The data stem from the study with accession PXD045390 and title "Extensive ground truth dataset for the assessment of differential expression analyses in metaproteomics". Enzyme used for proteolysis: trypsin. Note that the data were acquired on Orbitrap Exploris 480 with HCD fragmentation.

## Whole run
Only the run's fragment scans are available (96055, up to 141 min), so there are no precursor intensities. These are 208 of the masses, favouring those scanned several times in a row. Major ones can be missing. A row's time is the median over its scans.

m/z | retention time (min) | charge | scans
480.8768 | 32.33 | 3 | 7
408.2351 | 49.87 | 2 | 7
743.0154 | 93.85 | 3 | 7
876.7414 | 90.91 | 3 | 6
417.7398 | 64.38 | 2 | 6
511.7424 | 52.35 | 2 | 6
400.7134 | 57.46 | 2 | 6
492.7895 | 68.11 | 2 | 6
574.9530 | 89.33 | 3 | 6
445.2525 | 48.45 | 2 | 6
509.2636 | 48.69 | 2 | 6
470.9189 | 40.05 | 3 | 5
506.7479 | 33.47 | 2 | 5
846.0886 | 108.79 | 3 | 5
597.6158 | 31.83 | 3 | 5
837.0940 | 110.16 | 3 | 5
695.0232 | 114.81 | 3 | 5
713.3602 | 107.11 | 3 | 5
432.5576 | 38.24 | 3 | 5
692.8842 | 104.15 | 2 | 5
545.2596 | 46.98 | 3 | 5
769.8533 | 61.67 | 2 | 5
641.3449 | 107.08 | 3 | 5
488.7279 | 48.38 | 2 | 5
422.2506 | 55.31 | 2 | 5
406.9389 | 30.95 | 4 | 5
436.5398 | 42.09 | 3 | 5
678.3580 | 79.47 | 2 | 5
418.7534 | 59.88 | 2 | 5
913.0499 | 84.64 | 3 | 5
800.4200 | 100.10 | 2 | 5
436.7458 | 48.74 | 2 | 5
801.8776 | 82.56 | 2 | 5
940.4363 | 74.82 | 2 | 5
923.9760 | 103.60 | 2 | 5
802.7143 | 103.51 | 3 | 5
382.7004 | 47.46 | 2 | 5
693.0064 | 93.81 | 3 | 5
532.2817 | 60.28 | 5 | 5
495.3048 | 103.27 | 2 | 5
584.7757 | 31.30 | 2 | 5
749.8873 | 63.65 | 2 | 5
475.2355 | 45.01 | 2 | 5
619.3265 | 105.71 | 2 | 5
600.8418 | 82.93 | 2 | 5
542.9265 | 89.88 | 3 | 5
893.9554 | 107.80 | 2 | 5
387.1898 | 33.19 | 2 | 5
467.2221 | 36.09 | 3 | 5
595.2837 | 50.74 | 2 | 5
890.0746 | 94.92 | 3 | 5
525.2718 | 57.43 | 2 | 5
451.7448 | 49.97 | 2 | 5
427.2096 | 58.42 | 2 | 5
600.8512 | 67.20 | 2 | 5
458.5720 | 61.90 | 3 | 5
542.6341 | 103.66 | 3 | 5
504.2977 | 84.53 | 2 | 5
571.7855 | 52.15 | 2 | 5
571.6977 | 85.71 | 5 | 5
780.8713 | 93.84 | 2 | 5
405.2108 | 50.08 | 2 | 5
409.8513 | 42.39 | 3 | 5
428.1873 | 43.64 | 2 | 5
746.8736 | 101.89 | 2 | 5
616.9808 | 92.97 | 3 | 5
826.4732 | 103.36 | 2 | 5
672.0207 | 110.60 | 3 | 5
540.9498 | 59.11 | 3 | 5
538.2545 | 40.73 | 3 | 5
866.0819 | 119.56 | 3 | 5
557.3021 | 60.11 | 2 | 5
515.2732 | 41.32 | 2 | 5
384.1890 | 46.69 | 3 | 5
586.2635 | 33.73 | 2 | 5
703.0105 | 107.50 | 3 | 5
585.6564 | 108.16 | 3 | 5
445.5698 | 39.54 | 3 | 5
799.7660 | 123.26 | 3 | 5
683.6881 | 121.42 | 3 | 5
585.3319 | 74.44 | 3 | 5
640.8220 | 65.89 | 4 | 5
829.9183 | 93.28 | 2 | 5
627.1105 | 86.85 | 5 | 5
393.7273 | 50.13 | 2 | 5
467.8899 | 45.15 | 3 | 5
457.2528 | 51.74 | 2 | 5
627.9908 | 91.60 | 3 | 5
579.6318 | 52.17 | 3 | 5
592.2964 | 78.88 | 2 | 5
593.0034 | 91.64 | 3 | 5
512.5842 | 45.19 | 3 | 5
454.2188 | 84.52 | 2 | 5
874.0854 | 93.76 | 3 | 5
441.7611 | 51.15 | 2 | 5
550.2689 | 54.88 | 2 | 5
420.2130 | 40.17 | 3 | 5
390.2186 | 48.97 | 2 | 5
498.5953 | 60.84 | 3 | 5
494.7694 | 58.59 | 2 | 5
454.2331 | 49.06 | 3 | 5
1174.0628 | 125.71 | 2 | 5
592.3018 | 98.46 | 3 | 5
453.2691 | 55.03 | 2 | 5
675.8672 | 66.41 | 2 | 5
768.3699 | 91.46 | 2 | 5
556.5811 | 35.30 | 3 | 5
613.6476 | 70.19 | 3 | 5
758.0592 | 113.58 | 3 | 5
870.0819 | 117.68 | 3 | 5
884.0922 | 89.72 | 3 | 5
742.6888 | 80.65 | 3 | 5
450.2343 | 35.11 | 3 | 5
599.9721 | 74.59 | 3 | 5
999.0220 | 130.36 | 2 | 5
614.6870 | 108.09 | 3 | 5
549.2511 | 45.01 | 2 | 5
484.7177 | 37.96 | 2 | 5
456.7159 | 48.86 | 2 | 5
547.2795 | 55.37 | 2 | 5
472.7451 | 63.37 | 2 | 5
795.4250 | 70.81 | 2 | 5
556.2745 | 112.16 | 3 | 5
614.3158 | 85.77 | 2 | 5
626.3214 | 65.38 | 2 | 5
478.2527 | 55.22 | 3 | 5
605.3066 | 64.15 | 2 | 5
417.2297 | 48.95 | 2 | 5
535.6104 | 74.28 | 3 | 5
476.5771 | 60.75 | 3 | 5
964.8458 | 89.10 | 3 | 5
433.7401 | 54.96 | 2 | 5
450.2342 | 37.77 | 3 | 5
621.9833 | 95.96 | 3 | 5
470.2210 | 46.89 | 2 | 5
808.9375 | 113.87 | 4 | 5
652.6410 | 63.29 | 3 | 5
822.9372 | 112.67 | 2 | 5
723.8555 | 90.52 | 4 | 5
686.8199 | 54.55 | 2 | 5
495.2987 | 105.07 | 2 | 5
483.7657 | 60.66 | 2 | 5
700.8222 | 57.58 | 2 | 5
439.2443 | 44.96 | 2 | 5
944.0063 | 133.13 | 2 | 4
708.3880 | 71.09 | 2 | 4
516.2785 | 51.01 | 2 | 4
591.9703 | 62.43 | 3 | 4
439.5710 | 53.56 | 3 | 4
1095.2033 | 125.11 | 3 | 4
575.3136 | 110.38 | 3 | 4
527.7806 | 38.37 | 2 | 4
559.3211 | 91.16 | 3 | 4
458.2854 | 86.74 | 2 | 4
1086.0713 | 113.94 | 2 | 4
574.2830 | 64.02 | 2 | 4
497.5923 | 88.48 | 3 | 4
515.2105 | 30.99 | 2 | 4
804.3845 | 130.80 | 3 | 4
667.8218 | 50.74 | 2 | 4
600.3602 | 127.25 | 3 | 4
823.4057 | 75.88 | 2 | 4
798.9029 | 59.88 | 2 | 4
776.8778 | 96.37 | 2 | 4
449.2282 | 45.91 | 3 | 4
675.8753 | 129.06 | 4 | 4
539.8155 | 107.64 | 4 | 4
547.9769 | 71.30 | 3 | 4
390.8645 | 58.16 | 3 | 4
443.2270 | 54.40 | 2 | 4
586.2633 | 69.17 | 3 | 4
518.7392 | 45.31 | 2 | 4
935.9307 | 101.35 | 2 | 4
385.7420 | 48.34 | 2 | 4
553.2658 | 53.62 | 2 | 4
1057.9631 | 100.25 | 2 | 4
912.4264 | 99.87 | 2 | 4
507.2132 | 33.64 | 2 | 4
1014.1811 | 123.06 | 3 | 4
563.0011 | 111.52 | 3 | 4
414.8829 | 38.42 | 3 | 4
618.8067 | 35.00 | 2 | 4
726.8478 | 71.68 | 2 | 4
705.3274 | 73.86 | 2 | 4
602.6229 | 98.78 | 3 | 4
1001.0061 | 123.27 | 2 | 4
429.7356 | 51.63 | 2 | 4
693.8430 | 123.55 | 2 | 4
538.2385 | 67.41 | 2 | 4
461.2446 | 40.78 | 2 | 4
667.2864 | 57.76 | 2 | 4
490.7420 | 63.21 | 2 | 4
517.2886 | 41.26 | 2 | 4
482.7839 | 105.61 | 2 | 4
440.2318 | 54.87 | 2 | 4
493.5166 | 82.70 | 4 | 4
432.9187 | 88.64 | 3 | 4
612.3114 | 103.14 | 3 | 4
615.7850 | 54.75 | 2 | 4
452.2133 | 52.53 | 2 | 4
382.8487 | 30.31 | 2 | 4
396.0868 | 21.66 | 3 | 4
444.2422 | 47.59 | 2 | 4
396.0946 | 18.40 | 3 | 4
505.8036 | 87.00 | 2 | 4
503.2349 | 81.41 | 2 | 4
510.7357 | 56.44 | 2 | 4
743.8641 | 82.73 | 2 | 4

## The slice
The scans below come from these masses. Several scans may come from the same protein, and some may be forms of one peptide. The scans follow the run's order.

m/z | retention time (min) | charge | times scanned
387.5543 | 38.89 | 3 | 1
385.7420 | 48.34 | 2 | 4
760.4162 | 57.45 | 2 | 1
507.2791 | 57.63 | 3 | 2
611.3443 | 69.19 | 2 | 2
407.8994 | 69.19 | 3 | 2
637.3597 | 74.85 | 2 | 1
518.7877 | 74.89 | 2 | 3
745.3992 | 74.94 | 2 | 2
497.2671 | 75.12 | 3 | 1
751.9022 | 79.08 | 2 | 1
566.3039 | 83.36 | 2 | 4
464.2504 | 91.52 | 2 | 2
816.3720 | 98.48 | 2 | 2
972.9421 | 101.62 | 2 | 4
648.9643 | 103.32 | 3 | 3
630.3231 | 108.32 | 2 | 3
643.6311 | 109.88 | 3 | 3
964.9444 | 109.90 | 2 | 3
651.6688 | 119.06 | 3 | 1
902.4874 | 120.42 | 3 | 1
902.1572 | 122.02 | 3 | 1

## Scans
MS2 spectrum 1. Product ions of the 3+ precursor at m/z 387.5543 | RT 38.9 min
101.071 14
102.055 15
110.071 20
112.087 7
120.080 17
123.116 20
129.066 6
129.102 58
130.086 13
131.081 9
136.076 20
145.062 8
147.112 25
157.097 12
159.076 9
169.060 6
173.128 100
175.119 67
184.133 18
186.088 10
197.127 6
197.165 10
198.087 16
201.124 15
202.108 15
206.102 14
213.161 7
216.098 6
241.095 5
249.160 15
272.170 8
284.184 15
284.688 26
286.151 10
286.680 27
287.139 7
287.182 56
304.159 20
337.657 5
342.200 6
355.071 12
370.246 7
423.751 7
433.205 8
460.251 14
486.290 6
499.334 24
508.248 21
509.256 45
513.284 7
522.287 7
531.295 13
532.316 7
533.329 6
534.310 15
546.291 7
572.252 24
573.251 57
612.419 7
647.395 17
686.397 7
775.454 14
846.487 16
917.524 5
Identified fragments: y1 +K = 147.112 | y4 +K(+57.02)AM = 534.310 | y5 +I = 647.395 | y6 +Q = 775.454 | y7 +A = 846.487 | y7++ = 423.751 | y8 +A = 917.524 | y10++ +GS = 531.295 | b2 +VG = 157.097 | y1-NH3 = 130.086 | y10-H2O++ = 522.287 | a2 = 129.102 | Q immonium = 101.071
Possible identities: {"VGSAAQIK(+57.02)AMK": 0.70, "something else": 0.30}

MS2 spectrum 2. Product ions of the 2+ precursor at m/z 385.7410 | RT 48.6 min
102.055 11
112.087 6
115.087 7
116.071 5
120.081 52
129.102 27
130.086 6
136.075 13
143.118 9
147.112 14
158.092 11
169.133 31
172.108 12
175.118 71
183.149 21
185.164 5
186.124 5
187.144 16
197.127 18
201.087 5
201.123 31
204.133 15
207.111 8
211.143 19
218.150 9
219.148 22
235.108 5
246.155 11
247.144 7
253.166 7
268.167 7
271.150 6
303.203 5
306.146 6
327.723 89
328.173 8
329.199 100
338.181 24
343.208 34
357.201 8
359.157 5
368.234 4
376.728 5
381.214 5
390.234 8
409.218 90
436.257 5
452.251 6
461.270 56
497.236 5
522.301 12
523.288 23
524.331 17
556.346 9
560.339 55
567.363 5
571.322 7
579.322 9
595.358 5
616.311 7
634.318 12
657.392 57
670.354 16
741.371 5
Identified fragments: y1 +K = 147.112 | y2 +G = 204.133 | y3 +V = 303.203 | y4 +S = 390.234 | y5 +A = 461.270 | y6 +V = 560.339 | y7 +P = 657.392 | y7++ = 329.199 | b2 +LP = 211.143 | y1-H2O = 129.102 | y1-NH3 = 130.086 | y2-H2O = 186.124 | a2 = 183.149 | int(PVA) = 268.167
Possible identities: {"LPVASVGK": 0.99}
Another precursor seems to contribute: FKAETGIAYR, 3+, precursor 385.88. Ions: y1 = 175.118 | y2 = 338.181 | y3 = 409.218 | y4 = 522.301 | y5 = 579.322 | b6 = 634.318

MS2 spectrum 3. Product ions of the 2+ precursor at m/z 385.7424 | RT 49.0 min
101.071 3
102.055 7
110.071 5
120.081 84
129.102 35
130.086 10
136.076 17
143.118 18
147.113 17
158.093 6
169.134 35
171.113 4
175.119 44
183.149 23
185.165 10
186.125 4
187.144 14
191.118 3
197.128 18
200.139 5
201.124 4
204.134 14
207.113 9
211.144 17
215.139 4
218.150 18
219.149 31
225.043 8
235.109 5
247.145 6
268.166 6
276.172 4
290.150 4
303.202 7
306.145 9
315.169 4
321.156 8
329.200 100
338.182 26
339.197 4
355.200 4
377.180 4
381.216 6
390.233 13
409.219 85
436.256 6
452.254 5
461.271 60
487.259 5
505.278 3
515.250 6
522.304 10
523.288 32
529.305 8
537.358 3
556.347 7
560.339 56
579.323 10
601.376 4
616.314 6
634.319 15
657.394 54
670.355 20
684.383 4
Same precursor as scan 2 and at about the same time. Recurring here: scan 2's y1, y2, y3, y4, y5, y6, y7 and y7++.
Identified fragments: y1 +K = 147.113 | y2 +G = 204.134 | y3 +V = 303.202 | y4 +S = 390.233 | y5 +A = 461.271 | y6 +V = 560.339 | y7 +P = 657.394 | y7++ = 329.200 | b2 +LP = 211.144 | y1-H2O = 129.102 | y1-NH3 = 130.086 | y2-H2O = 186.125 | a2 = 183.149 | int(PVA) = 268.166 | int(PVAS) = 355.200
Possible identities: {"LPVASVGK": 0.99}
Another precursor seems to contribute: FKAETGIAYR, 3+, precursor 385.88. Ions: y1 = 175.119 | b2 = 276.172 | y2 = 338.182 | y3 = 409.219 | y4 = 522.304 | y5 = 579.323 | b6 = 634.319

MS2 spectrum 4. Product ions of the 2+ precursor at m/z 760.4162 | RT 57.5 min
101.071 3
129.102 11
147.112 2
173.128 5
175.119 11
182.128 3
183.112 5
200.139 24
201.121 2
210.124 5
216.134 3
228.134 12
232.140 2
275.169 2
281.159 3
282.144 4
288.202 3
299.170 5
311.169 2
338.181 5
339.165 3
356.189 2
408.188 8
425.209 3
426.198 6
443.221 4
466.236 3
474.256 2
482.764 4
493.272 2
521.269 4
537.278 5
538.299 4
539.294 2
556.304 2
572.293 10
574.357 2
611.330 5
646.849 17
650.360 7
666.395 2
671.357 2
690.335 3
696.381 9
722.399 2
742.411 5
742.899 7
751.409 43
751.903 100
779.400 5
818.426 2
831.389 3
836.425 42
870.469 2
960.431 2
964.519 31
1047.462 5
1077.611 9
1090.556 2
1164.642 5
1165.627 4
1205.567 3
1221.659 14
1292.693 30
Identified fragments: y1 +R = 175.119 | y2 +Y = 338.181 | y3 +Q = 466.236 | y4 +A = 537.278 | y5 +L = 650.360 | y6 +E = 779.400 | y7 +G = 836.425 | y8 +K = 964.519 | y8++ = 482.764 | y9 +I = 1077.611 | y10 +S = 1164.642 | y11 +G = 1221.659 | y11++ = 611.330 | y12 +A = 1292.693 | y12++ = 646.849 | y13++ +V = 696.381 | b2 +QV = 228.134 | b3 +A = 299.170 | b4 +G = 356.189 | b5 +S = 443.221 | b6 +I = 556.304 | b9 +KGE = 870.469 | y7-H2O = 818.426 | y8-NH3++ = 474.256 | b2-H2O = 210.124 | b3-H2O = 281.159 | b3-NH3 = 282.144 | b4-NH3 = 339.165 | b5-H2O = 425.209 | b5-NH3 = 426.198 | b6-H2O = 538.299 | b7-H2O = 666.395 | b12-NH3 = 1165.627 | a1 = 101.071 | a2 = 200.139 | precursor-H2O++ = 751.409 | precursor-NH3++ = 751.903 | int(SI-CO) = 173.128 | int(SI-H2O) = 183.112 | int(SI) = 201.121
Possible identities: {"QVAGSIKGELAQYR": 0.99}

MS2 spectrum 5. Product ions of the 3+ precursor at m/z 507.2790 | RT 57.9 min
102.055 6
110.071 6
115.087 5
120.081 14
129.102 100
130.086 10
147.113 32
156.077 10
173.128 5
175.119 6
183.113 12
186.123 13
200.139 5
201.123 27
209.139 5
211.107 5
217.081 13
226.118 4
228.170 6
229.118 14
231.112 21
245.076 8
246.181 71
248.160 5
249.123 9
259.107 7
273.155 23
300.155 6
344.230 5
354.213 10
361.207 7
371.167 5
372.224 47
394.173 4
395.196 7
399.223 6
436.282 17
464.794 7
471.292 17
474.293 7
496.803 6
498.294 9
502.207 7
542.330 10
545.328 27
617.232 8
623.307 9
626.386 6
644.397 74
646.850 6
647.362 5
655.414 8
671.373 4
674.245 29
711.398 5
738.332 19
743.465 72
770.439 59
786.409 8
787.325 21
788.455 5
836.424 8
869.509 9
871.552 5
Identified fragments: y1 +K = 147.113 | y2 +V = 246.181 | y3++ +V = 173.128 | y4 +E = 474.293 | b3++ +TIR = 186.123 | y1-H2O = 129.102 | y1-NH3 = 130.086 | y2-H2O = 228.170 | b3-NH3 = 354.213 | E immonium = 102.055
Possible identities: {"TIRDTMRATEVVK": 0.80, "something else": 0.20}
Another precursor seems to contribute: EVLGDMSGAH, 2+, precursor 508.23. Ions: y1 = 156.077 | b2 = 229.118 | y4 = 371.167 | b4 = 399.223 | y5 = 502.207 | y6 = 617.232

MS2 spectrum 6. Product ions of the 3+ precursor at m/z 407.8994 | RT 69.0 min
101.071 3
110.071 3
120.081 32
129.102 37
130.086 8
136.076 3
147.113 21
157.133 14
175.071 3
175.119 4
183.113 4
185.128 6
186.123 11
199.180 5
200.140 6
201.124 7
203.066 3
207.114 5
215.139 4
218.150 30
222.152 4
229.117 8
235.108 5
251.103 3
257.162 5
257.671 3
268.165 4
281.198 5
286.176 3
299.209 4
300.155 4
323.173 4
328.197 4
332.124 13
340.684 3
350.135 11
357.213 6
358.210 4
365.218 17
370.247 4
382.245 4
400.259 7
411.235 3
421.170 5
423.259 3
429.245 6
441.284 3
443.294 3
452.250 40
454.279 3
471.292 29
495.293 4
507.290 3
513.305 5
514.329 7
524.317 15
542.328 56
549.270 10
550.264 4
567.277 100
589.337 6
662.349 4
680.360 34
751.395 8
Identified fragments: y1 +K = 147.113 | y2 +A = 218.150 | y3 +F = 365.218 | y3++ = 183.113 | y4 +S = 452.250 | y5 +D = 567.277 | y6 +L = 680.360 | y6++ = 340.684 | y7 +A = 751.395 | b2 +GK = 186.123 | b3 +L = 299.209 | b4 +T = 400.259 | b5 +A = 471.292 | b6 +A = 542.328 | y1-H2O = 129.102 | y1-NH3 = 130.086 | y2-H2O = 200.140 | y2-NH3 = 201.124 | y5-H2O = 549.270 | y6-H2O = 662.349 | b3-H2O = 281.198 | b4-H2O = 382.245 | b6-H2O = 524.317 | a5 = 443.294 | int(AL-CO) = 157.133 | int(DS-CO) = 175.071 | int(AL) = 185.128 | int(DS) = 203.066 | int(SF-CO) = 207.114 | int(LT) = 215.139 | int(LD) = 229.117 | int(SF) = 235.108 | int(LTA-H2O) = 268.165 | int(LTA) = 286.176 | int(ALD) = 300.155 | int(DSF-H2O) = 332.124 | int(DSF) = 350.135 | int(LTAA) = 357.213 | int(DSFA) = 421.170 | F immonium = 120.081
Possible identities: {"GKLTAALDSFAK": 0.99}

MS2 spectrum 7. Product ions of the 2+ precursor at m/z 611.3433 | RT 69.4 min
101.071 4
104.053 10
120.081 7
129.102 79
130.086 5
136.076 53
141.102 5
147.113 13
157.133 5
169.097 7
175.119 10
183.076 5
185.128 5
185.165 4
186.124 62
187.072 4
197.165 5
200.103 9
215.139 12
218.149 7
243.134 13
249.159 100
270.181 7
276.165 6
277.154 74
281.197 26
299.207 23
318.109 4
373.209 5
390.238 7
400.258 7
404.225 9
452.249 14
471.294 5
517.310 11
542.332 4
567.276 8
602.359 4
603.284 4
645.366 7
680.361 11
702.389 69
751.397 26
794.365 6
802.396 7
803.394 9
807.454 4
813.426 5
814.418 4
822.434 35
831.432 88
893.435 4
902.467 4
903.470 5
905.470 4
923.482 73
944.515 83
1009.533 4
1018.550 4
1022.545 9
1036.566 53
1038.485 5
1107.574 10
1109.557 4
Same neutral mass as scan 6, in a different charge state and at about the same time. The peaks in common include that scan's b5, b6, y1, y2, y4, y5, y6 and y7.
Identified fragments: y1 +K = 147.113 | y2 +A = 218.149 | y4 +SF = 452.249 | y5 +D = 567.276 | y6 +L = 680.361 | y7 +A = 751.397 | y8 +A = 822.434 | y9 +T = 923.482 | y10 +L = 1036.566 | b2 +GK = 186.124 | b3 +L = 299.207 | b4 +T = 400.258 | b5 +A = 471.294 | b6 +A = 542.332 | y1-H2O = 129.102 | y1-NH3 = 130.086 | y9-H2O = 905.470 | y10-H2O = 1018.550 | b2-NH3 = 169.097 | b3-H2O = 281.197 | F immonium = 120.081
Possible identities: {"GKLTAALDSFAK": 0.99}
Another precursor seems to contribute: LYIEGQLQTR, 2+, precursor 610.84. Ions: y1 = 175.119 | y2 = 276.165 | b2 = 277.154 | b3 = 390.238 | y3 = 404.225 | y4 = 517.310 | y5 = 645.366 | y6 = 702.389 | y7 = 831.432 | y8 = 944.515 | y9 = 1107.574

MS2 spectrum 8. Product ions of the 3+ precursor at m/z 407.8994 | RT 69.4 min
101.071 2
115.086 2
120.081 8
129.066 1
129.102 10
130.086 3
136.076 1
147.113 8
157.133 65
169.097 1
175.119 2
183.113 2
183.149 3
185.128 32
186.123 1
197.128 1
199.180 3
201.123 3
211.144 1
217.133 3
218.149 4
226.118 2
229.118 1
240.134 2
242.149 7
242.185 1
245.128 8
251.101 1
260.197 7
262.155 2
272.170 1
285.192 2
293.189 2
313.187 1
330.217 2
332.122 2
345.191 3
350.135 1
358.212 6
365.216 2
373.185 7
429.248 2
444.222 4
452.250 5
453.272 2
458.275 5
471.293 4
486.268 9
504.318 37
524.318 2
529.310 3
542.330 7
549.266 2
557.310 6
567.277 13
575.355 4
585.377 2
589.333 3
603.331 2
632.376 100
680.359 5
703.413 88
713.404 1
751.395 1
Same precursor as scan 6 and at about the same time. Recurring here: that scan's y1, y2, y3, y3++, y4, y5, y6 and y7.
Identified fragments: y1 +K = 147.113 | y2 +A = 218.149 | y3 +F = 365.216 | y3++ = 183.113 | y4 +S = 452.250 | y5 +D = 567.277 | y6 +L = 680.359 | y7 +A = 751.395 | b2 +GK = 186.123 | b5 +LTA = 471.293 | b6 +A = 542.330 | y1-H2O = 129.102 | y1-NH3 = 130.086 | y2-NH3 = 201.123 | y5-H2O = 549.266 | b2-NH3 = 169.097 | b6-H2O = 524.318 | F immonium = 120.081
Possible identities: {"GKLTAALDSFAK": 0.90}
Another precursor seems to contribute: LAGAPFIK, 2+, precursor 408.75. Ions: b2 = 185.128 | b3 = 242.149 | y2 = 260.197 | b4 = 313.187 | y4 = 504.318 | b6 = 557.310 | y5 = 575.355 | y6 = 632.376 | y7 = 703.413

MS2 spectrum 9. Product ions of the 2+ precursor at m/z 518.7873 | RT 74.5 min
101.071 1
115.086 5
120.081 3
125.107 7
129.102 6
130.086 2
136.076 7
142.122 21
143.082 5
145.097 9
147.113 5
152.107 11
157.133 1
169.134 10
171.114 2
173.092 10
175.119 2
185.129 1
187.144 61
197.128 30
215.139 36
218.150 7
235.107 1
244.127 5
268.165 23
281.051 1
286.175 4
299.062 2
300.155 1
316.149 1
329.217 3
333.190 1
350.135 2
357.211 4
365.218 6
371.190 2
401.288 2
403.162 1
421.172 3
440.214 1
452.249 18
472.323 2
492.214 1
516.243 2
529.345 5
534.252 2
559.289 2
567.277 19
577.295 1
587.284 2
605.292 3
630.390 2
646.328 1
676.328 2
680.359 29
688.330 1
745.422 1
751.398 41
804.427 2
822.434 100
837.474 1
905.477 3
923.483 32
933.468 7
Against scan 7, the neutral mass is about 185.11 Da lighter. The peaks in common include scan 7's y1, y2, y4, y5, y6, y7, y8 and y9. Moved by the same mass: scan 7's b4 to 215.139 (b2 here), b5 to 286.175 (b3 here), b6 to 357.211 (b4 here).
Identified fragments: y1 +K = 147.113 | y2 +A = 218.150 | y3 +F = 365.218 | y4 +S = 452.249 | y5 +D = 567.277 | y6 +L = 680.359 | y7 +A = 751.398 | y8 +A = 822.434 | y9 +T = 923.483 | b2 +LT = 215.139 | b3 +A = 286.175 | b4 +A = 357.211 | y1-H2O = 129.102 | y1-NH3 = 130.086 | y8-H2O = 804.427 | y9-H2O = 905.477 | b2-H2O = 197.128 | b3-H2O = 268.165 | a2 = 187.144 | a4 = 329.217 | int(AA-CO) = 115.086 | int(AA) = 143.082 | int(TA-CO) = 145.097 | int(AL-CO) = 157.133 | int(TA) = 173.092 | int(AL) = 185.129 | int(SF) = 235.107 | int(TAA) = 244.127 | int(ALD) = 300.155 | int(LDS) = 316.149 | int(DSF) = 350.135 | int(AALD) = 371.190 | int(DSFA) = 421.172 | F immonium = 120.081
Possible identities: {"LTAALDSFAK": 0.99}
Another precursor seems to contribute: KGFPESYDTGAILR, 3+, precursor 518.60. Ions: y1 = 175.119 | b3 = 333.190 | y3 = 401.288 | y4 = 472.323 | y5 = 529.345 | b5 = 559.289 | y6 = 630.390 | y7 = 745.422

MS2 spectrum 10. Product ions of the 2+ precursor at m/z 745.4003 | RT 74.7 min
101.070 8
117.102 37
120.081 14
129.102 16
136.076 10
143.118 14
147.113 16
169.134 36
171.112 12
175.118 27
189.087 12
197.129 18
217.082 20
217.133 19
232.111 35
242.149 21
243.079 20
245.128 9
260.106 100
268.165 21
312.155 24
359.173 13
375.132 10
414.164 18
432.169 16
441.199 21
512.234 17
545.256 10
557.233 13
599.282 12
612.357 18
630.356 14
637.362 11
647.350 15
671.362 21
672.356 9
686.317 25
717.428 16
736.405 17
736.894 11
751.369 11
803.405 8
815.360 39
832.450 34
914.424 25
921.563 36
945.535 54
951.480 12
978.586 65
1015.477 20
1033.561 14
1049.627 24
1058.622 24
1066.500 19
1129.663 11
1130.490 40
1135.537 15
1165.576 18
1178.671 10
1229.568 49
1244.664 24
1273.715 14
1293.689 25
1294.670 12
Identified fragments: y1 +K = 147.113 | y6 = 717.428 | y7 +D = 832.450 | y8 +L = 945.535 | y9 +I = 1058.622 | y10 +A = 1129.663 | y12 +GS = 1273.715 | y12++ = 637.362 | b2 +SE = 217.082 | b5 +GSA = 432.169 | b6 +I = 545.256 | y1-H2O = 129.102 | b5-H2O = 414.164 | a2 = 189.087 | precursor-NH3++ = 736.894
Possible identities: {"SEGSAILDAIRTEK": 0.99}
Another precursor seems to contribute: VC(+57.02)VDTVESGFM(+15.99)TK, 2+, precursor 744.84. Ions: b2 = 260.106 | b3 = 359.173 | y5 = 599.282 | y6 = 686.317 | y7 = 815.360 | y8 = 914.424 | y9 = 1015.477 | y11 = 1229.568

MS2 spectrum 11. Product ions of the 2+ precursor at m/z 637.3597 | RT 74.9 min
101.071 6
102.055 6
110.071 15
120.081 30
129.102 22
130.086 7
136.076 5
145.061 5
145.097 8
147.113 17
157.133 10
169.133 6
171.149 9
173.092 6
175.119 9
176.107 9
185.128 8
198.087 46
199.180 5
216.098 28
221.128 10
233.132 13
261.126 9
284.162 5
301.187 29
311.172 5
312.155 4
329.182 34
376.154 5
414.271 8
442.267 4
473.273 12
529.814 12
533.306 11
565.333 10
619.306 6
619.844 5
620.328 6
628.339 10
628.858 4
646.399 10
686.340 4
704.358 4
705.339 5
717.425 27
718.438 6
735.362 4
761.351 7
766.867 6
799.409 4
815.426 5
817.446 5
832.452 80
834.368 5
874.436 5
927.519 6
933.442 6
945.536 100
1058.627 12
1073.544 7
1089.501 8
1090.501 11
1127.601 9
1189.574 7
Against scan 10, this peptide measures about 216.08 Da lighter. Recurring here: that scan's y1, y6, y7, y8 and y9. Moved by the same mass: scan 10's b6 to 329.182 (b4 here).
Identified fragments: y1 +K = 147.113 | y4 +RTE = 533.306 | y6 +AI = 717.425 | y7 +D = 832.452 | y8 +L = 945.536 | y8++ = 473.273 | y9 +I = 1058.627 | y9++ = 529.814 | y10++ +A = 565.333 | b2 +GS = 145.061 | b3 +A = 216.098 | b4 +I = 329.182 | b5 +L = 442.267 | b11 = 1127.601 | y1-H2O = 129.102 | y1-NH3 = 130.086 | y7-NH3 = 815.426 | y8-H2O = 927.519 | b3-H2O = 198.087 | b4-H2O = 311.172 | a4 = 301.187 | a5 = 414.271 | int(AI-CO) = 157.133 | int(AI) = 185.128 | E immonium = 102.055
Possible identities: {"GSAILDAIRTEK": 0.99}

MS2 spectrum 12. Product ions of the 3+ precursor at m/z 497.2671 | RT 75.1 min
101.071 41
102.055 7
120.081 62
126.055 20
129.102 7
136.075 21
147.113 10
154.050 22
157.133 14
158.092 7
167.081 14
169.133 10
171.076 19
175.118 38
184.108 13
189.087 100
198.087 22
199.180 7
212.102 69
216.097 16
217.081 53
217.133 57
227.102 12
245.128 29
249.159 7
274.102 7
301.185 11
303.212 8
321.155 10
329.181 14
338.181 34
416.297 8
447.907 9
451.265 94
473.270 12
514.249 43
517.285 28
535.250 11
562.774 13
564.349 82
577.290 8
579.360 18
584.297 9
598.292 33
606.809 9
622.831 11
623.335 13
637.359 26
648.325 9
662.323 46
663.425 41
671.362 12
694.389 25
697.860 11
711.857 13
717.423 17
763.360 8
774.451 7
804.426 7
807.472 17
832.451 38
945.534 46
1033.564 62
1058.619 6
The same neutral mass as scan 10, in a different charge state and at about the same time. Recurring here: scan 10's b2, y1, y6, y7, y8, y9 and y12++.
Identified fragments: y1 +K = 147.113 | y6 = 717.423 | y7 +D = 832.451 | y8 +L = 945.534 | y8++ = 473.270 | y9 +I = 1058.619 | y12++ +GSA = 637.359 | b2 +SE = 217.081 | b3 +G = 274.102 | y1-H2O = 129.102 | a2 = 189.087 | int(GSA-H2O) = 198.087 | int(GSA) = 216.097 | int(GSAI) = 329.181 | E immonium = 102.055
Possible identities: {"SEGSAILDAIRTEK": 0.98}
Another precursor seems to contribute: FPPNPEIDYIKR, 3+, precursor 496.93. Ions: y1 = 175.118 | b2 = 245.128 | y2 = 303.212 | y3 = 416.297 | y4 = 579.360 | y5 = 694.389 | y6 = 807.472 | y8 = 1033.564

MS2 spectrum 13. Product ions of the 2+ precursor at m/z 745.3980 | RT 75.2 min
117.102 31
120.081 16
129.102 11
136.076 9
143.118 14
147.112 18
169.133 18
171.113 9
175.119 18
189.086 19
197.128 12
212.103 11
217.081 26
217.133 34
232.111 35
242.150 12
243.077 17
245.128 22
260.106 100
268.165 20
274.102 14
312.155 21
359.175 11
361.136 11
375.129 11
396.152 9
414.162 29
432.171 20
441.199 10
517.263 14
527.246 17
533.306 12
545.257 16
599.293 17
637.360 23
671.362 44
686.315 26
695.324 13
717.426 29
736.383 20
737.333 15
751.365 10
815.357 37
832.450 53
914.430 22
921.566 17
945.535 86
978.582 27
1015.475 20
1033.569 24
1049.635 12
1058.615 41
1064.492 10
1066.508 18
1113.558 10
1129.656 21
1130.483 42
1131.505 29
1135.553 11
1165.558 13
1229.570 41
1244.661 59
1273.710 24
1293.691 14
The same neutral mass as scan 12, in a different charge state and at about the same time. Recurring here: scan 12's b2, b3, y1, y6, y7, y8, y9 and y12++.
Identified fragments: y1 +K = 147.112 | y4 +RTE = 533.306 | y6 +AI = 717.426 | y7 +D = 832.450 | y8 +L = 945.535 | y9 +I = 1058.615 | y10 +A = 1129.656 | y12 +GS = 1273.710 | y12++ = 637.360 | b2 +SE = 217.081 | b3 +G = 274.102 | b4 +S = 361.136 | b5 +A = 432.171 | b6 +I = 545.257 | y1-H2O = 129.102 | b5-H2O = 414.162 | b6-H2O = 527.246 | a2 = 189.086 | a6 = 517.263 | precursor-H2O++ = 736.383
Possible identities: {"SEGSAILDAIRTEK": 0.99}
Another precursor seems to contribute: VC(+57.02)VDTVESGFM(+15.99)TK, 2+, precursor 744.84. Ions: b2 = 260.106 | b3 = 359.175 | y6 = 686.315 | y7 = 815.357 | y8 = 914.430 | y9 = 1015.475 | y11 = 1229.570

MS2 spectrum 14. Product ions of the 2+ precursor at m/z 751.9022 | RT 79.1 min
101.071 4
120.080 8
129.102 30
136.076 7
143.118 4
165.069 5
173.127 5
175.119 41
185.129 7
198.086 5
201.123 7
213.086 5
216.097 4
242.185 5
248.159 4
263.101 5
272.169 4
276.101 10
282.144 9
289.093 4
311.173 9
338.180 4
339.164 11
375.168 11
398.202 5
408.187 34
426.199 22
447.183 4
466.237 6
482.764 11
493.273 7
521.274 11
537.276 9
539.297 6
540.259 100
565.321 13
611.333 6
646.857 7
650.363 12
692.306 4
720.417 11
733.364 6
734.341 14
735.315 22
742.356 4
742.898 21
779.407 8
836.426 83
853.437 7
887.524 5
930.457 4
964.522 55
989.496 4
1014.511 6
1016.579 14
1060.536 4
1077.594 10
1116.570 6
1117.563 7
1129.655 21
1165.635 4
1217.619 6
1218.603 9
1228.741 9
Against scan 4, this peptide measures about 17.03 Da lighter. The peaks in common include that scan's y5, y6, y7, y8, y8++, y9, y11++ and y12++. Moved by the same mass: scan 4's b3 to 282.144, b4 to 339.164, b5 to 426.199, b9 to 853.437.
Identified fragments: y1 +R = 175.119 | y2 +Y = 338.180 | y3 +Q = 466.237 | y4 +A = 537.276 | y5 +L = 650.363 | y6 +E = 779.407 | y7 +G = 836.426 | y8 +K = 964.522 | y8++ = 482.764 | y9 +I = 1077.594 | y9++ = 539.297 | y11++ +GS = 611.333 | y12++ +A = 646.857 | b3 +(-17.03)-QVA = 282.144 | b4 +G = 339.164 | b5 +S = 426.199 | b9 = 853.437 | b12 +LAQ = 1165.635 | b5-H2O = 408.187 | b6-H2O = 521.274 | a4 = 311.173 | a5 = 398.202 | precursor-H2O++ = 742.898 | int(SI-CO) = 173.127 | int(LA) = 185.129 | int(AGS-H2O) = 198.086 | int(SI) = 201.123 | int(AGS) = 216.097 | int(IK) = 242.185 | Q immonium = 101.071 | Y immonium = 136.076
Possible identities: {"(-17.03)-QVAGSIKGELAQYR": 0.99}

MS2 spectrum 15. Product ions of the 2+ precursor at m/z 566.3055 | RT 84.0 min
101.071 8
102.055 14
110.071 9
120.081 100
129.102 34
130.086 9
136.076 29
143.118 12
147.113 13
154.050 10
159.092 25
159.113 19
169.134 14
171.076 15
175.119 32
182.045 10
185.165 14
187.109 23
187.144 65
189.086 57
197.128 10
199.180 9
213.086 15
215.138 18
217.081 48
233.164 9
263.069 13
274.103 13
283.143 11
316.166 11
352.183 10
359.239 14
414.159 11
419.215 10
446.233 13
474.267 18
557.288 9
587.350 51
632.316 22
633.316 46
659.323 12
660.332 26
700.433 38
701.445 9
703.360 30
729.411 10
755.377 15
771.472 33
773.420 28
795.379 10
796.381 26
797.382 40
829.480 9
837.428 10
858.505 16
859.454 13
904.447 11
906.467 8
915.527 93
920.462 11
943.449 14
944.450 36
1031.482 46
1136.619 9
Relative to scan 12, the neutral mass is about 358.18 Da lighter. The peaks in common include that scan's b2 and b3. Moved by the same mass: scan 12's y6 to 359.239 (y3 here), y7 to 474.267 (y4 here), y8 to 587.350 (y5 here), y9 to 700.433 (y6 here).
Identified fragments: y1 +R = 175.119 | y3 +AI = 359.239 | y4 +D = 474.267 | y5 +L = 587.350 | y6 +I = 700.433 | y7 +A = 771.472 | y8 +S = 858.505 | y9 +G = 915.527 | b2 +SE = 217.081 | b3 +G = 274.103 | b5-H2O = 414.159 | a2 = 189.086 | E immonium = 102.055
Possible identities: {"SEGSAILDAIR": 0.99}

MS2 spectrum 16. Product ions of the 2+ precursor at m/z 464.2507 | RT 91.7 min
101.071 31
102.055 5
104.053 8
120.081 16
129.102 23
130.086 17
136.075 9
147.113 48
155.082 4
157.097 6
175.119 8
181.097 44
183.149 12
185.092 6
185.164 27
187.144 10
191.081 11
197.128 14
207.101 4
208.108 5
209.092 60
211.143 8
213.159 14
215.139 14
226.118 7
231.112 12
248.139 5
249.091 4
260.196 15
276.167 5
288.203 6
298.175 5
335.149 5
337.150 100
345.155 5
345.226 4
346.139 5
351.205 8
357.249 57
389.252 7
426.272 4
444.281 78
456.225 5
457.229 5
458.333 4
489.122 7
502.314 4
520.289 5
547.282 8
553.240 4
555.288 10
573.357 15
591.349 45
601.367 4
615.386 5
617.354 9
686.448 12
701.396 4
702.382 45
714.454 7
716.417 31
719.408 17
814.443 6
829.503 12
Identified fragments: y1 +K = 147.113 | y2 +L = 260.196 | y3 +P = 357.249 | y4 +S = 444.281 | y5 +F = 591.349 | y6 +Q = 719.408 | b2 +(-17.03)-QP = 209.092 | b3 +Q = 337.150 | y1-H2O = 129.102 | y1-NH3 = 130.086 | y4-H2O = 426.272 | y6-H2O = 701.396 | y6-NH3 = 702.382 | y6-H2O++ = 351.205 | b2-H2O = 191.081 | b5-H2O = 553.240 | a2 = 181.097 | int(SP-CO) = 157.097 | int(PL-CO) = 183.149 | int(SP) = 185.092 | int(PL) = 211.143 | int(PQ) = 226.118 | int(SPL) = 298.175 | Q immonium = 101.071 | F immonium = 120.081
Possible identities: {"(-17.03)-QPQFSPLK": 0.99}

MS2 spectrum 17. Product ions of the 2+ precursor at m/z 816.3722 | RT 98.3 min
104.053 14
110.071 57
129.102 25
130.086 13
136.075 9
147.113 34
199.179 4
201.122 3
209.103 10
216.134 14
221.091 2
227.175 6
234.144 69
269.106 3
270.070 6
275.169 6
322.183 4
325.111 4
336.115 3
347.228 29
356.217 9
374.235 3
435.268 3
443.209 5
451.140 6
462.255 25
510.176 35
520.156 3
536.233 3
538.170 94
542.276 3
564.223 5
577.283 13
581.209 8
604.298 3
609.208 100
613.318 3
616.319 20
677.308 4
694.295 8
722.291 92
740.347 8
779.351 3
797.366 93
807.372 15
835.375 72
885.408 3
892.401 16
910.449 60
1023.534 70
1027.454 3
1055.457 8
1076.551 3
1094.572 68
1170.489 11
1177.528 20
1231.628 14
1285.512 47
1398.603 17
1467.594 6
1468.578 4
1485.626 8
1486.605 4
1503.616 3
Identified fragments: y1 +K = 147.113 | y2 +S = 234.144 | y3 +L = 347.228 | y4 +D = 462.255 | y5 +D = 577.283 | y6 +Y = 740.347 | y7 +G = 797.366 | y8 +I = 910.449 | y9 +L = 1023.534 | y10 +A = 1094.572 | y11 +H = 1231.628 | y11++ = 616.319 | b3 +DN(-17.03)G = 270.070 | b5 +MH = 538.170 | b6 +A = 609.208 | b7 +L = 722.291 | b8 +I = 835.375 | b9 +G = 892.401 | b10 +Y = 1055.457 | b11 +D = 1170.489 | b12 +D = 1285.512 | b13 +L = 1398.603 | b14 +S = 1485.626 | y1-H2O = 129.102 | y1-NH3 = 130.086 | y2-H2O = 216.134 | y7-H2O = 779.351 | y10-H2O = 1076.551 | b5-H2O = 520.156 | a5 = 510.176 | a6 = 581.209 | a7 = 694.295 | precursor-H2O++ = 807.372 | int(LI-CO) = 199.179 | int(LS) = 201.122 | int(HA) = 209.103 | int(GY) = 221.091 | int(LI) = 227.175 | int(MH) = 269.106 | int(GYD) = 336.115 | int(HALI) = 435.268 | M immonium = 104.053 | H immonium = 110.071 | Y immonium = 136.075
Possible identities: {"DN(-17.03)GMHALIGYDDLSK": 0.70, "something else": 0.30}

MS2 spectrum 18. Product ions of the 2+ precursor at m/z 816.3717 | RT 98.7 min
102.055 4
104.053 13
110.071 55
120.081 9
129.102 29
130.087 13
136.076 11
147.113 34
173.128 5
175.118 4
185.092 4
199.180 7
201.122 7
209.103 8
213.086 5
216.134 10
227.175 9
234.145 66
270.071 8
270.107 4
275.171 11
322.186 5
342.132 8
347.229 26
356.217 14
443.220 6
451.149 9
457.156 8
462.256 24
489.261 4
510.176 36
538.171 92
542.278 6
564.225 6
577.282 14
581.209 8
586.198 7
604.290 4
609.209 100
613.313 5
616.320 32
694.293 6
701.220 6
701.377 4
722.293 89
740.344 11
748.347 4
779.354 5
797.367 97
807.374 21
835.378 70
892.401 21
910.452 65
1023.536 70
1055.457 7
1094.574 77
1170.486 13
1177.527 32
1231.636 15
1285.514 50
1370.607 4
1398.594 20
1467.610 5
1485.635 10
Identified fragments: y1 +K = 147.113 | y2 +S = 234.145 | y3 +L = 347.229 | y4 +D = 462.256 | y5 +D = 577.282 | y6 +Y = 740.344 | y7 +G = 797.367 | y8 +I = 910.452 | y9 +L = 1023.536 | y10 +A = 1094.574 | y11 +H = 1231.636 | y11++ = 616.320 | b3 +DN(-17.03)G = 270.071 | b5 +MH = 538.171 | b6 +A = 609.209 | b7 +L = 722.293 | b8 +I = 835.378 | b9 +G = 892.401 | b10 +Y = 1055.457 | b11 +D = 1170.486 | b12 +D = 1285.514 | b13 +L = 1398.594 | b14 +S = 1485.635 | y1-H2O = 129.102 | y1-NH3 = 130.087 | y2-H2O = 216.134 | y7-H2O = 779.354 | b14-H2O = 1467.610 | a5 = 510.176 | a6 = 581.209 | a7 = 694.293 | a13 = 1370.607 | precursor-H2O++ = 807.374 | int(LS-CO) = 173.128 | int(LI-CO) = 199.180 | int(LS) = 201.122 | int(HA) = 209.103 | int(LI) = 227.175 | int(HAL) = 322.186 | int(GYDD) = 451.149 | M immonium = 104.053 | H immonium = 110.071 | Y immonium = 136.076
Possible identities: {"DN(-17.03)GMHALIGYDDLSK": 0.70, "something else": 0.30}

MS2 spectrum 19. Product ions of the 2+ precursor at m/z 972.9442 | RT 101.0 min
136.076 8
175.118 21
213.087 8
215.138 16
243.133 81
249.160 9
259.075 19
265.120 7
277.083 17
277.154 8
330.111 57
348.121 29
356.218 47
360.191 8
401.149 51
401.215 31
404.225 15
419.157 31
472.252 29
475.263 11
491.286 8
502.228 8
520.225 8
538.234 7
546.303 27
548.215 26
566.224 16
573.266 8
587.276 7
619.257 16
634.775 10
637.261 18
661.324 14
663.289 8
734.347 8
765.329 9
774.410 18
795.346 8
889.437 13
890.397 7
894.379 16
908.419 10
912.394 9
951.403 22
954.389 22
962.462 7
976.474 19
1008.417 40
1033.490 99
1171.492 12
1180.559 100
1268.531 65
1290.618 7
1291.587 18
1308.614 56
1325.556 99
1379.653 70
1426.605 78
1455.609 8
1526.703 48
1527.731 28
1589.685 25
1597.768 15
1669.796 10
Identified fragments: y1 +R = 175.118 | y3 +TQ = 404.225 | y4 +A = 475.263 | y5 +A = 546.303 | y6 +D = 661.324 | y7 +L = 774.410 | y8 +D = 889.437 | y9 +S = 976.474 | y10 +G = 1033.490 | y11 +F = 1180.559 | y12 +Q = 1308.614 | y13 +A = 1379.653 | y14 +F = 1526.703 | y15 +A = 1597.768 | y17++ +M(+15.99)A = 908.419 | b2 +EM(+15.99) = 277.083 | b3 +A = 348.121 | b4 +A = 419.157 | b5 +F = 566.224 | b6 +A = 637.261 | b7 +Q = 765.329 | b8 +F = 912.394 | b11 +GSD = 1171.492 | y12-H2O = 1290.618 | y12-NH3 = 1291.587 | b2-CH4SO = 213.087 | b2-H2O = 259.075 | b3-H2O = 330.111 | b4-H2O = 401.149 | b5-CH4SO = 502.228 | b5-H2O = 548.215 | b6-CH4SO = 573.266 | b6-H2O = 619.257 | b8-H2O = 894.379 | b9-H2O = 951.403 | a5 = 538.234
Possible identities: {"EM(+15.99)AAFAQFGSDLDAATQR": 0.99}
Another precursor seems to contribute: IELYTGPYGGC(+57.02)FDAPER, 2+, precursor 972.94. Ions: b2 = 243.133 | b3 = 356.218 | y3 = 401.215 | y4 = 472.252 | y5 = 587.276 | y6 = 734.347 | y9 = 1008.417 | y11 = 1268.531 | y12 = 1325.556 | y13 = 1426.605

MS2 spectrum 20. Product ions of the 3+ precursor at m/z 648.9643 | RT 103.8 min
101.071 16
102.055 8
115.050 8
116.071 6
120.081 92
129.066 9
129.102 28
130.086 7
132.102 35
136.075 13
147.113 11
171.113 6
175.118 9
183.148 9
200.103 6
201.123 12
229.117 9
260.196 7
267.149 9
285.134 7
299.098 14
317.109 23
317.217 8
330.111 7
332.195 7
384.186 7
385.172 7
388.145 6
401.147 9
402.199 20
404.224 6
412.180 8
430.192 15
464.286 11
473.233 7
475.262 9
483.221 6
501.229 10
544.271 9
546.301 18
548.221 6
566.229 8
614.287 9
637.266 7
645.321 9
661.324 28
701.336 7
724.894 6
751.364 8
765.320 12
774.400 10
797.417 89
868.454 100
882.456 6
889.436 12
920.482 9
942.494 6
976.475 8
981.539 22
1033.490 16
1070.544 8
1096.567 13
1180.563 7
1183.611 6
The same neutral mass as scan 19, at another charge, but 3 min later. Shared peaks include scan 19's y4, y5, y6, y7, y8, y9, y10 and y11.
Identified fragments: y1 +R = 175.118 | y3 +TQ = 404.224 | y4 +A = 475.262 | y5 +A = 546.301 | y6 +D = 661.324 | y7 +L = 774.400 | y8 +D = 889.436 | y9 +S = 976.475 | y10 +G = 1033.490 | y11 +F = 1180.563 | b5 = 566.229 | b6 +A = 637.266 | b7 +Q = 765.320 | b3-H2O = 330.111 | b4-H2O = 401.147 | b5-H2O = 548.221 | a1 = 102.055 | Q immonium = 101.071 | F immonium = 120.081
Possible identities: {"EM(+15.99)AAFAQFGSDLDAATQR": 0.99}

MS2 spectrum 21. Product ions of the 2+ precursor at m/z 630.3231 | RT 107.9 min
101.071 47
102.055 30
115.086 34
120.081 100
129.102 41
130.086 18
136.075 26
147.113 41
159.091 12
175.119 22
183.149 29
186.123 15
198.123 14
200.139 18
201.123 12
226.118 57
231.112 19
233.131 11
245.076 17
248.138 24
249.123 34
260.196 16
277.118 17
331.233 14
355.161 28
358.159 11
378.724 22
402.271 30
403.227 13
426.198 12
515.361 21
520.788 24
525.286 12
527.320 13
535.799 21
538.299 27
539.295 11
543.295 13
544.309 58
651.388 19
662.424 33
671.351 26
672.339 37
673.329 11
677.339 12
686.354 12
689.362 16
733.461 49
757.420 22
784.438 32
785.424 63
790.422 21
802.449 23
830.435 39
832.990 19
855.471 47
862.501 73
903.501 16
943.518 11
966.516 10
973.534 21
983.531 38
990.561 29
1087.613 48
Identified fragments: y1 +R = 175.119 | y4 +SYL = 538.299 | y5 +L = 651.388 | y7 +GF = 855.471 | y8 +Q = 983.531 | b2 +FE = 277.118 | a2 = 249.123 | Q immonium = 101.071 | E immonium = 102.055 | F immonium = 120.081 | Y immonium = 136.075
Possible identities: {"FEQGFLSYLR": 0.99}
Another precursor seems to contribute: QFGKVEIPQEAFIAALK, 3+, precursor 630.36. Ions: y1 = 147.113 | y2 = 260.196 | y3 = 331.233 | y4 = 402.271 | y6 = 662.424 | b6 = 689.362 | y7 = 733.461 | b7 = 802.449 | y8 = 862.501 | y9 = 990.561 | y10 = 1087.613

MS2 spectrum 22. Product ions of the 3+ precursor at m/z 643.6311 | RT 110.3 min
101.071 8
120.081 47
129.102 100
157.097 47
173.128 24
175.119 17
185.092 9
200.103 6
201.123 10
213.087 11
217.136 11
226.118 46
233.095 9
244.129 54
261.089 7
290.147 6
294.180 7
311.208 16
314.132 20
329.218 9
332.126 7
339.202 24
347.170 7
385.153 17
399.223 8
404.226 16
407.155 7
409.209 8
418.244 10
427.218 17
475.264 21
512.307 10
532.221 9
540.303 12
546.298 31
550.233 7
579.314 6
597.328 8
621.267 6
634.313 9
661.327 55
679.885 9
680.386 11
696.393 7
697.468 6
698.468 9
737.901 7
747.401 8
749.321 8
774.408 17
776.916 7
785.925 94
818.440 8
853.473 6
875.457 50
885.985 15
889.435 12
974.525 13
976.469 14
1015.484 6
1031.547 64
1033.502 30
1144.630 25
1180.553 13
Compared with scan 20, this peptide measures about 16.00 Da lighter. Shared peaks include scan 20's y4, y5, y6, y7, y8, y9, y10 and y11. Moved by the same mass: that scan's b5 to 550.233, b6 to 621.267, b7 to 749.321.
Identified fragments: y1 +R = 175.119 | y3 +TQ = 404.226 | y4 +A = 475.264 | y5 +A = 546.298 | y6 +D = 661.327 | y7 +L = 774.408 | y8 +D = 889.435 | y9 +S = 976.469 | y10 +G = 1033.502 | y11 +F = 1180.553 | b2 +EM = 261.089 | b3 +A = 332.126 | b5 +AF = 550.233 | b6 +A = 621.267 | b7 +Q = 749.321 | y10-H2O = 1015.484 | b4-H2O = 385.153 | b5-H2O = 532.221 | a2 = 233.095 | int(FAQ) = 347.170 | int(FGSD) = 407.155 | Q immonium = 101.071 | F immonium = 120.081
Possible identities: {"EMAAFAQFGSDLDAATQR": 0.99}
Another precursor seems to contribute: GVSLPDTLLGVGALTDKDR, 3+, precursor 643.02. Ions: b2 = 157.097 | b3 = 244.129 | y2 = 290.147 | y5 = 634.313 | y6 = 747.401 | y7 = 818.440 | y8 = 875.457 | y9 = 974.525 | y10 = 1031.547 | y11 = 1144.630

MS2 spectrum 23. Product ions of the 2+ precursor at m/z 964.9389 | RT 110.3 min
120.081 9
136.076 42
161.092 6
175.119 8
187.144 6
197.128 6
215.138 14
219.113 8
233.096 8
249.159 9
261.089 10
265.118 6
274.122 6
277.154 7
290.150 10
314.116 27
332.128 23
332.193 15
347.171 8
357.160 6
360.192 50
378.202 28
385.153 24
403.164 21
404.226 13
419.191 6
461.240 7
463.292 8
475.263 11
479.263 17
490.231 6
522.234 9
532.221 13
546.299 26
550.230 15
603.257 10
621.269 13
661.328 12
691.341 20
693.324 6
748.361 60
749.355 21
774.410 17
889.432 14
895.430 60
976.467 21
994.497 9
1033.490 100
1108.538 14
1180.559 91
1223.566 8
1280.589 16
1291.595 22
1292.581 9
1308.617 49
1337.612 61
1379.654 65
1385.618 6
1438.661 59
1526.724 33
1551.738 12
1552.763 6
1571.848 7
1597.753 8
Same neutral mass as scan 22, in a different charge state and at about the same time. Recurring here: scan 22's y4, y5, y6, y7, y8, y9, y10 and y11.
Identified fragments: y1 +R = 175.119 | y3 +TQ = 404.226 | y4 +A = 475.263 | y5 +A = 546.299 | y6 +D = 661.328 | y7 +L = 774.410 | y8 +D = 889.432 | y9 +S = 976.467 | y10 +G = 1033.490 | y11 +F = 1180.559 | y12 +Q = 1308.617 | y13 +A = 1379.654 | y14 +F = 1526.724 | y15 +A = 1597.753 | b2 +EM = 261.089 | b3 +A = 332.128 | b4 +A = 403.164 | b5 +F = 550.230 | b6 +A = 621.269 | y12-NH3 = 1291.595 | b3-H2O = 314.116 | b4-H2O = 385.153 | b5-H2O = 532.221 | b6-H2O = 603.257 | a2 = 233.096 | a5 = 522.234 | int(AF) = 219.113 | int(MAA) = 274.122 | int(AAF) = 290.150 | int(FAQ) = 347.171 | F immonium = 120.081
Possible identities: {"EMAAFAQFGSDLDAATQR": 0.99}
Another precursor seems to contribute: LTYLTGGDNVFGPDFGGAK, 2+, precursor 964.98. Ions: b2 = 215.138 | y4 = 332.193 | b3 = 378.202 | y5 = 479.263 | y7 = 691.341 | y8 = 748.361 | y9 = 895.430 | y10 = 994.497 | y11 = 1108.538 | y12 = 1223.566 | y13 = 1280.589 | y14 = 1337.612 | y15 = 1438.661 | y16 = 1551.738

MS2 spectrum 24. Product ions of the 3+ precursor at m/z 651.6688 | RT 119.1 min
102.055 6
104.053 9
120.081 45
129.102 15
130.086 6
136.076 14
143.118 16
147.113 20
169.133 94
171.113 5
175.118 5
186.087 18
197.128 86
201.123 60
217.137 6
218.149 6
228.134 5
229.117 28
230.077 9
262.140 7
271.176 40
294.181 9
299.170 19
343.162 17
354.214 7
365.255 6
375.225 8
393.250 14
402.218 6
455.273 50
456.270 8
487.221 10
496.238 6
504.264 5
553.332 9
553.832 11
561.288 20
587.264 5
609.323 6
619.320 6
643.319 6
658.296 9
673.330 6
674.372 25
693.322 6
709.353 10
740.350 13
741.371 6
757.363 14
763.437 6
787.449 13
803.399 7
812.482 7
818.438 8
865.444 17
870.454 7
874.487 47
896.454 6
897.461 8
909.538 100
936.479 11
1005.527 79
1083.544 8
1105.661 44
Identified fragments: y1 +K = 147.113 | y2 +D = 262.140 | y3 +L = 375.225 | y6 +NGY = 709.353 | y8 +GV = 865.444 | y9 +A = 936.479 | y10 +F = 1083.544 | b5 = 587.264 | b6 +A = 658.296 | b7 +V = 757.363 | b8 +I = 870.454 | y1-H2O = 129.102 | y1-NH3 = 130.086 | b7-NH3 = 740.350 | E immonium = 102.055 | F immonium = 120.081 | Y immonium = 136.076
Possible identities: {"TEEQVAVIFAGVNGYLDK": 0.99}

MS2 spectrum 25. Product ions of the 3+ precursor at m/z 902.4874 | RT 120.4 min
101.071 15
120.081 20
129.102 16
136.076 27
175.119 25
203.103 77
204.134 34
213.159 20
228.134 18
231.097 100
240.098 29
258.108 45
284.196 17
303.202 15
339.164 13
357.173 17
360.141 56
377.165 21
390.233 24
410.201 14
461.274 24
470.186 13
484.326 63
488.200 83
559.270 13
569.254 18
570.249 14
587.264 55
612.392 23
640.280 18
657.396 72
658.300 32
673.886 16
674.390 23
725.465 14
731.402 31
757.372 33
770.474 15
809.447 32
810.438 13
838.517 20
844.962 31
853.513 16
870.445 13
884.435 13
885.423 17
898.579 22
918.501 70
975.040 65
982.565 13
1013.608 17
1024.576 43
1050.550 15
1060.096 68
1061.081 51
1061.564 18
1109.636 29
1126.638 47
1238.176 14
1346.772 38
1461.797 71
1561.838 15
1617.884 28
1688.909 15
Relative to scan 24, this peptide measures about 752.46 Da heavier. Recurring here: scan 24's b5, b6, b7 and b8. Shifted by that mass: scan 24's y6 to 1461.797 (y14 here), y8 to 1617.884 (y16 here), y9 to 1688.909 (y17 here).
Identified fragments: y2 +GK = 204.134 | y3 +V = 303.202 | y4 +S = 390.233 | y5 +A = 461.274 | y7 +PV = 657.396 | y8 +L = 770.474 | y9 +K = 898.579 | y10 +D = 1013.608 | y13 +GYL = 1346.772 | y13++ = 673.886 | y14 +N(+0.98) = 1461.797 | y14++ = 731.402 | y16 +GV = 1617.884 | y16++ = 809.447 | y17 +A = 1688.909 | y17++ = 844.962 | y18++ +F = 918.501 | y19++ +I = 975.040 | y20++ +V = 1024.576 | y21++ +A = 1060.096 | y22++ +V = 1109.636 | y24++ +EQ = 1238.176 | b2 +TE = 231.097 | b3 +E = 360.141 | b4 +Q = 488.200 | b5 +V = 587.264 | b6 +A = 658.300 | b7 +V = 757.372 | b8 +I = 870.445 | y1-H2O = 129.102 | b4-H2O = 470.186 | b5-H2O = 569.254 | b5-NH3 = 570.249 | a2 = 203.103 | a5 = 559.270 | int(VI) = 213.159 | int(QV) = 228.134 | int(EQ-H2O) = 240.098 | int(EQ) = 258.108 | int(AVI) = 284.196 | Q immonium = 101.071 | F immonium = 120.081 | Y immonium = 136.076 | y13++ isotope = 674.390
Possible identities: {"TEEQVAVIFAGVN(+0.98)GYLDKLPVASVGK": 0.99}

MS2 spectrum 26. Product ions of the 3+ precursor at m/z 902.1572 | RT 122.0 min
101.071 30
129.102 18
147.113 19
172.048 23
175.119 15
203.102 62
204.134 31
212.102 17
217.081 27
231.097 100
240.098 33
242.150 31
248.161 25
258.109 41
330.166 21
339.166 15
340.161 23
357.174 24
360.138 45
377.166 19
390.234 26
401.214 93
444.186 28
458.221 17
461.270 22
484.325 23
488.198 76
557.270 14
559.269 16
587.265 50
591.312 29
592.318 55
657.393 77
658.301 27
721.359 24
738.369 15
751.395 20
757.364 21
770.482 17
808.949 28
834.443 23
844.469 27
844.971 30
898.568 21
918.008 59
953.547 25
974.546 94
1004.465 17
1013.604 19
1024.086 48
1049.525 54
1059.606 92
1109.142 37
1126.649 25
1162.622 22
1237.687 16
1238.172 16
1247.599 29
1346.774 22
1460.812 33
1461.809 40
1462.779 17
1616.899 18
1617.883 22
Relative to scan 25, the neutral mass is about 0.99 Da lighter. The peaks in common include that scan's y2, y4, y5, y7, y8, y9, y10 and y13. Moved by the same mass, divided by the ion's charge: scan 25's y14 to 1460.812, y16 to 1616.899, y16++ to 808.949, y17++ to 844.469, y18++ to 918.008.
Identified fragments: y1 +K = 147.113 | y2 +G = 204.134 | y4 +SV = 390.234 | y5 +A = 461.270 | y7 +PV = 657.393 | y8 +L = 770.482 | y9 +K = 898.568 | y10 +D = 1013.604 | y13 +GYL = 1346.774 | y14 +N = 1460.812 | y16 +GV = 1616.899 | y16++ = 808.949 | y17++ +A = 844.469 | y18++ +F = 918.008 | y19++ +I = 974.546 | y20++ +V = 1024.086 | y21++ +A = 1059.606 | y22++ +V = 1109.142 | y24++ +EQ = 1237.687 | b2 +TE = 231.097 | b3 +E = 360.138 | b4 +Q = 488.198 | b5 +V = 587.265 | b6 +A = 658.301 | b7 +V = 757.364 | y1-H2O = 129.102 | a2 = 203.102 | a5 = 559.269 | int(EQ-H2O) = 240.098 | int(EQ) = 258.109 | int(EQV-H2O) = 339.166 | int(EQV) = 357.174 | Q immonium = 101.071 | y17++ isotope = 844.971 | y14 isotope = 1461.809
Possible identities: {"TEEQVAVIFAGVNGYLDKLPVASVGK": 0.99}

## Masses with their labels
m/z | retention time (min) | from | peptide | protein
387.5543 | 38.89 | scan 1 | VGSAAQIK(+57.02)AMK (uncertain) | atpA, if the peptide is right
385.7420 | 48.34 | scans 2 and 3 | LPVASVGK | atpA
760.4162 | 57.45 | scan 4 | QVAGSIKGELAQYR | atpA
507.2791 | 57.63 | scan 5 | TIRDTMRATEVVK (uncertain) | -
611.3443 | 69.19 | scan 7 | GKLTAALDSFAK | atpA
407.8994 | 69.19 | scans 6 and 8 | GKLTAALDSFAK | atpA
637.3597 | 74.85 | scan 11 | GSAILDAIRTEK | atpA
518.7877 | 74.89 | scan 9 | LTAALDSFAK | atpA
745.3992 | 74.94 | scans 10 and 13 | SEGSAILDAIRTEK | atpA
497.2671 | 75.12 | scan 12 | SEGSAILDAIRTEK | atpA
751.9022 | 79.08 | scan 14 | (-17.03)-QVAGSIKGELAQYR | atpA
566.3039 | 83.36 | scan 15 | SEGSAILDAIR | atpA
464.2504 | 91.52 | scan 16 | (-17.03)-QPQFSPLK | atpA
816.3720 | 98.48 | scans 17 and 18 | DN(-17.03)GMHALIGYDDLSK (uncertain) | atpA, if the peptide is right
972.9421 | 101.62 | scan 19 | EM(+15.99)AAFAQFGSDLDAATQR | atpA
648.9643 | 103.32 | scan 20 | EM(+15.99)AAFAQFGSDLDAATQR | atpA
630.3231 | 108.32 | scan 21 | FEQGFLSYLR | atpA
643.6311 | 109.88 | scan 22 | EMAAFAQFGSDLDAATQR | atpA
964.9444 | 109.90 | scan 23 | EMAAFAQFGSDLDAATQR | atpA
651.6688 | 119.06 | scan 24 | TEEQVAVIFAGVNGYLDK | atpA
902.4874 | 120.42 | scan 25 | TEEQVAVIFAGVN(+0.98)GYLDKLPVASVGK | atpA
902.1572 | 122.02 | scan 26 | TEEQVAVIFAGVNGYLDKLPVASVGK | atpA

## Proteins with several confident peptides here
- Scans 2, 3, 4, 6, 7, 8, 9, 10, 11, 12, 13, 14, 15, 16, 19, 20, 21, 22, 23, 24, 25 and 26: 12 peptides of ATP synthase subunit alpha (atpA, Q1MAZ0, Rhizobium johnstonii). These scans cover residues 385-416, 430-487 and 495-506 of its 509 residues. Scans 1, 17 and 18 may belong here too.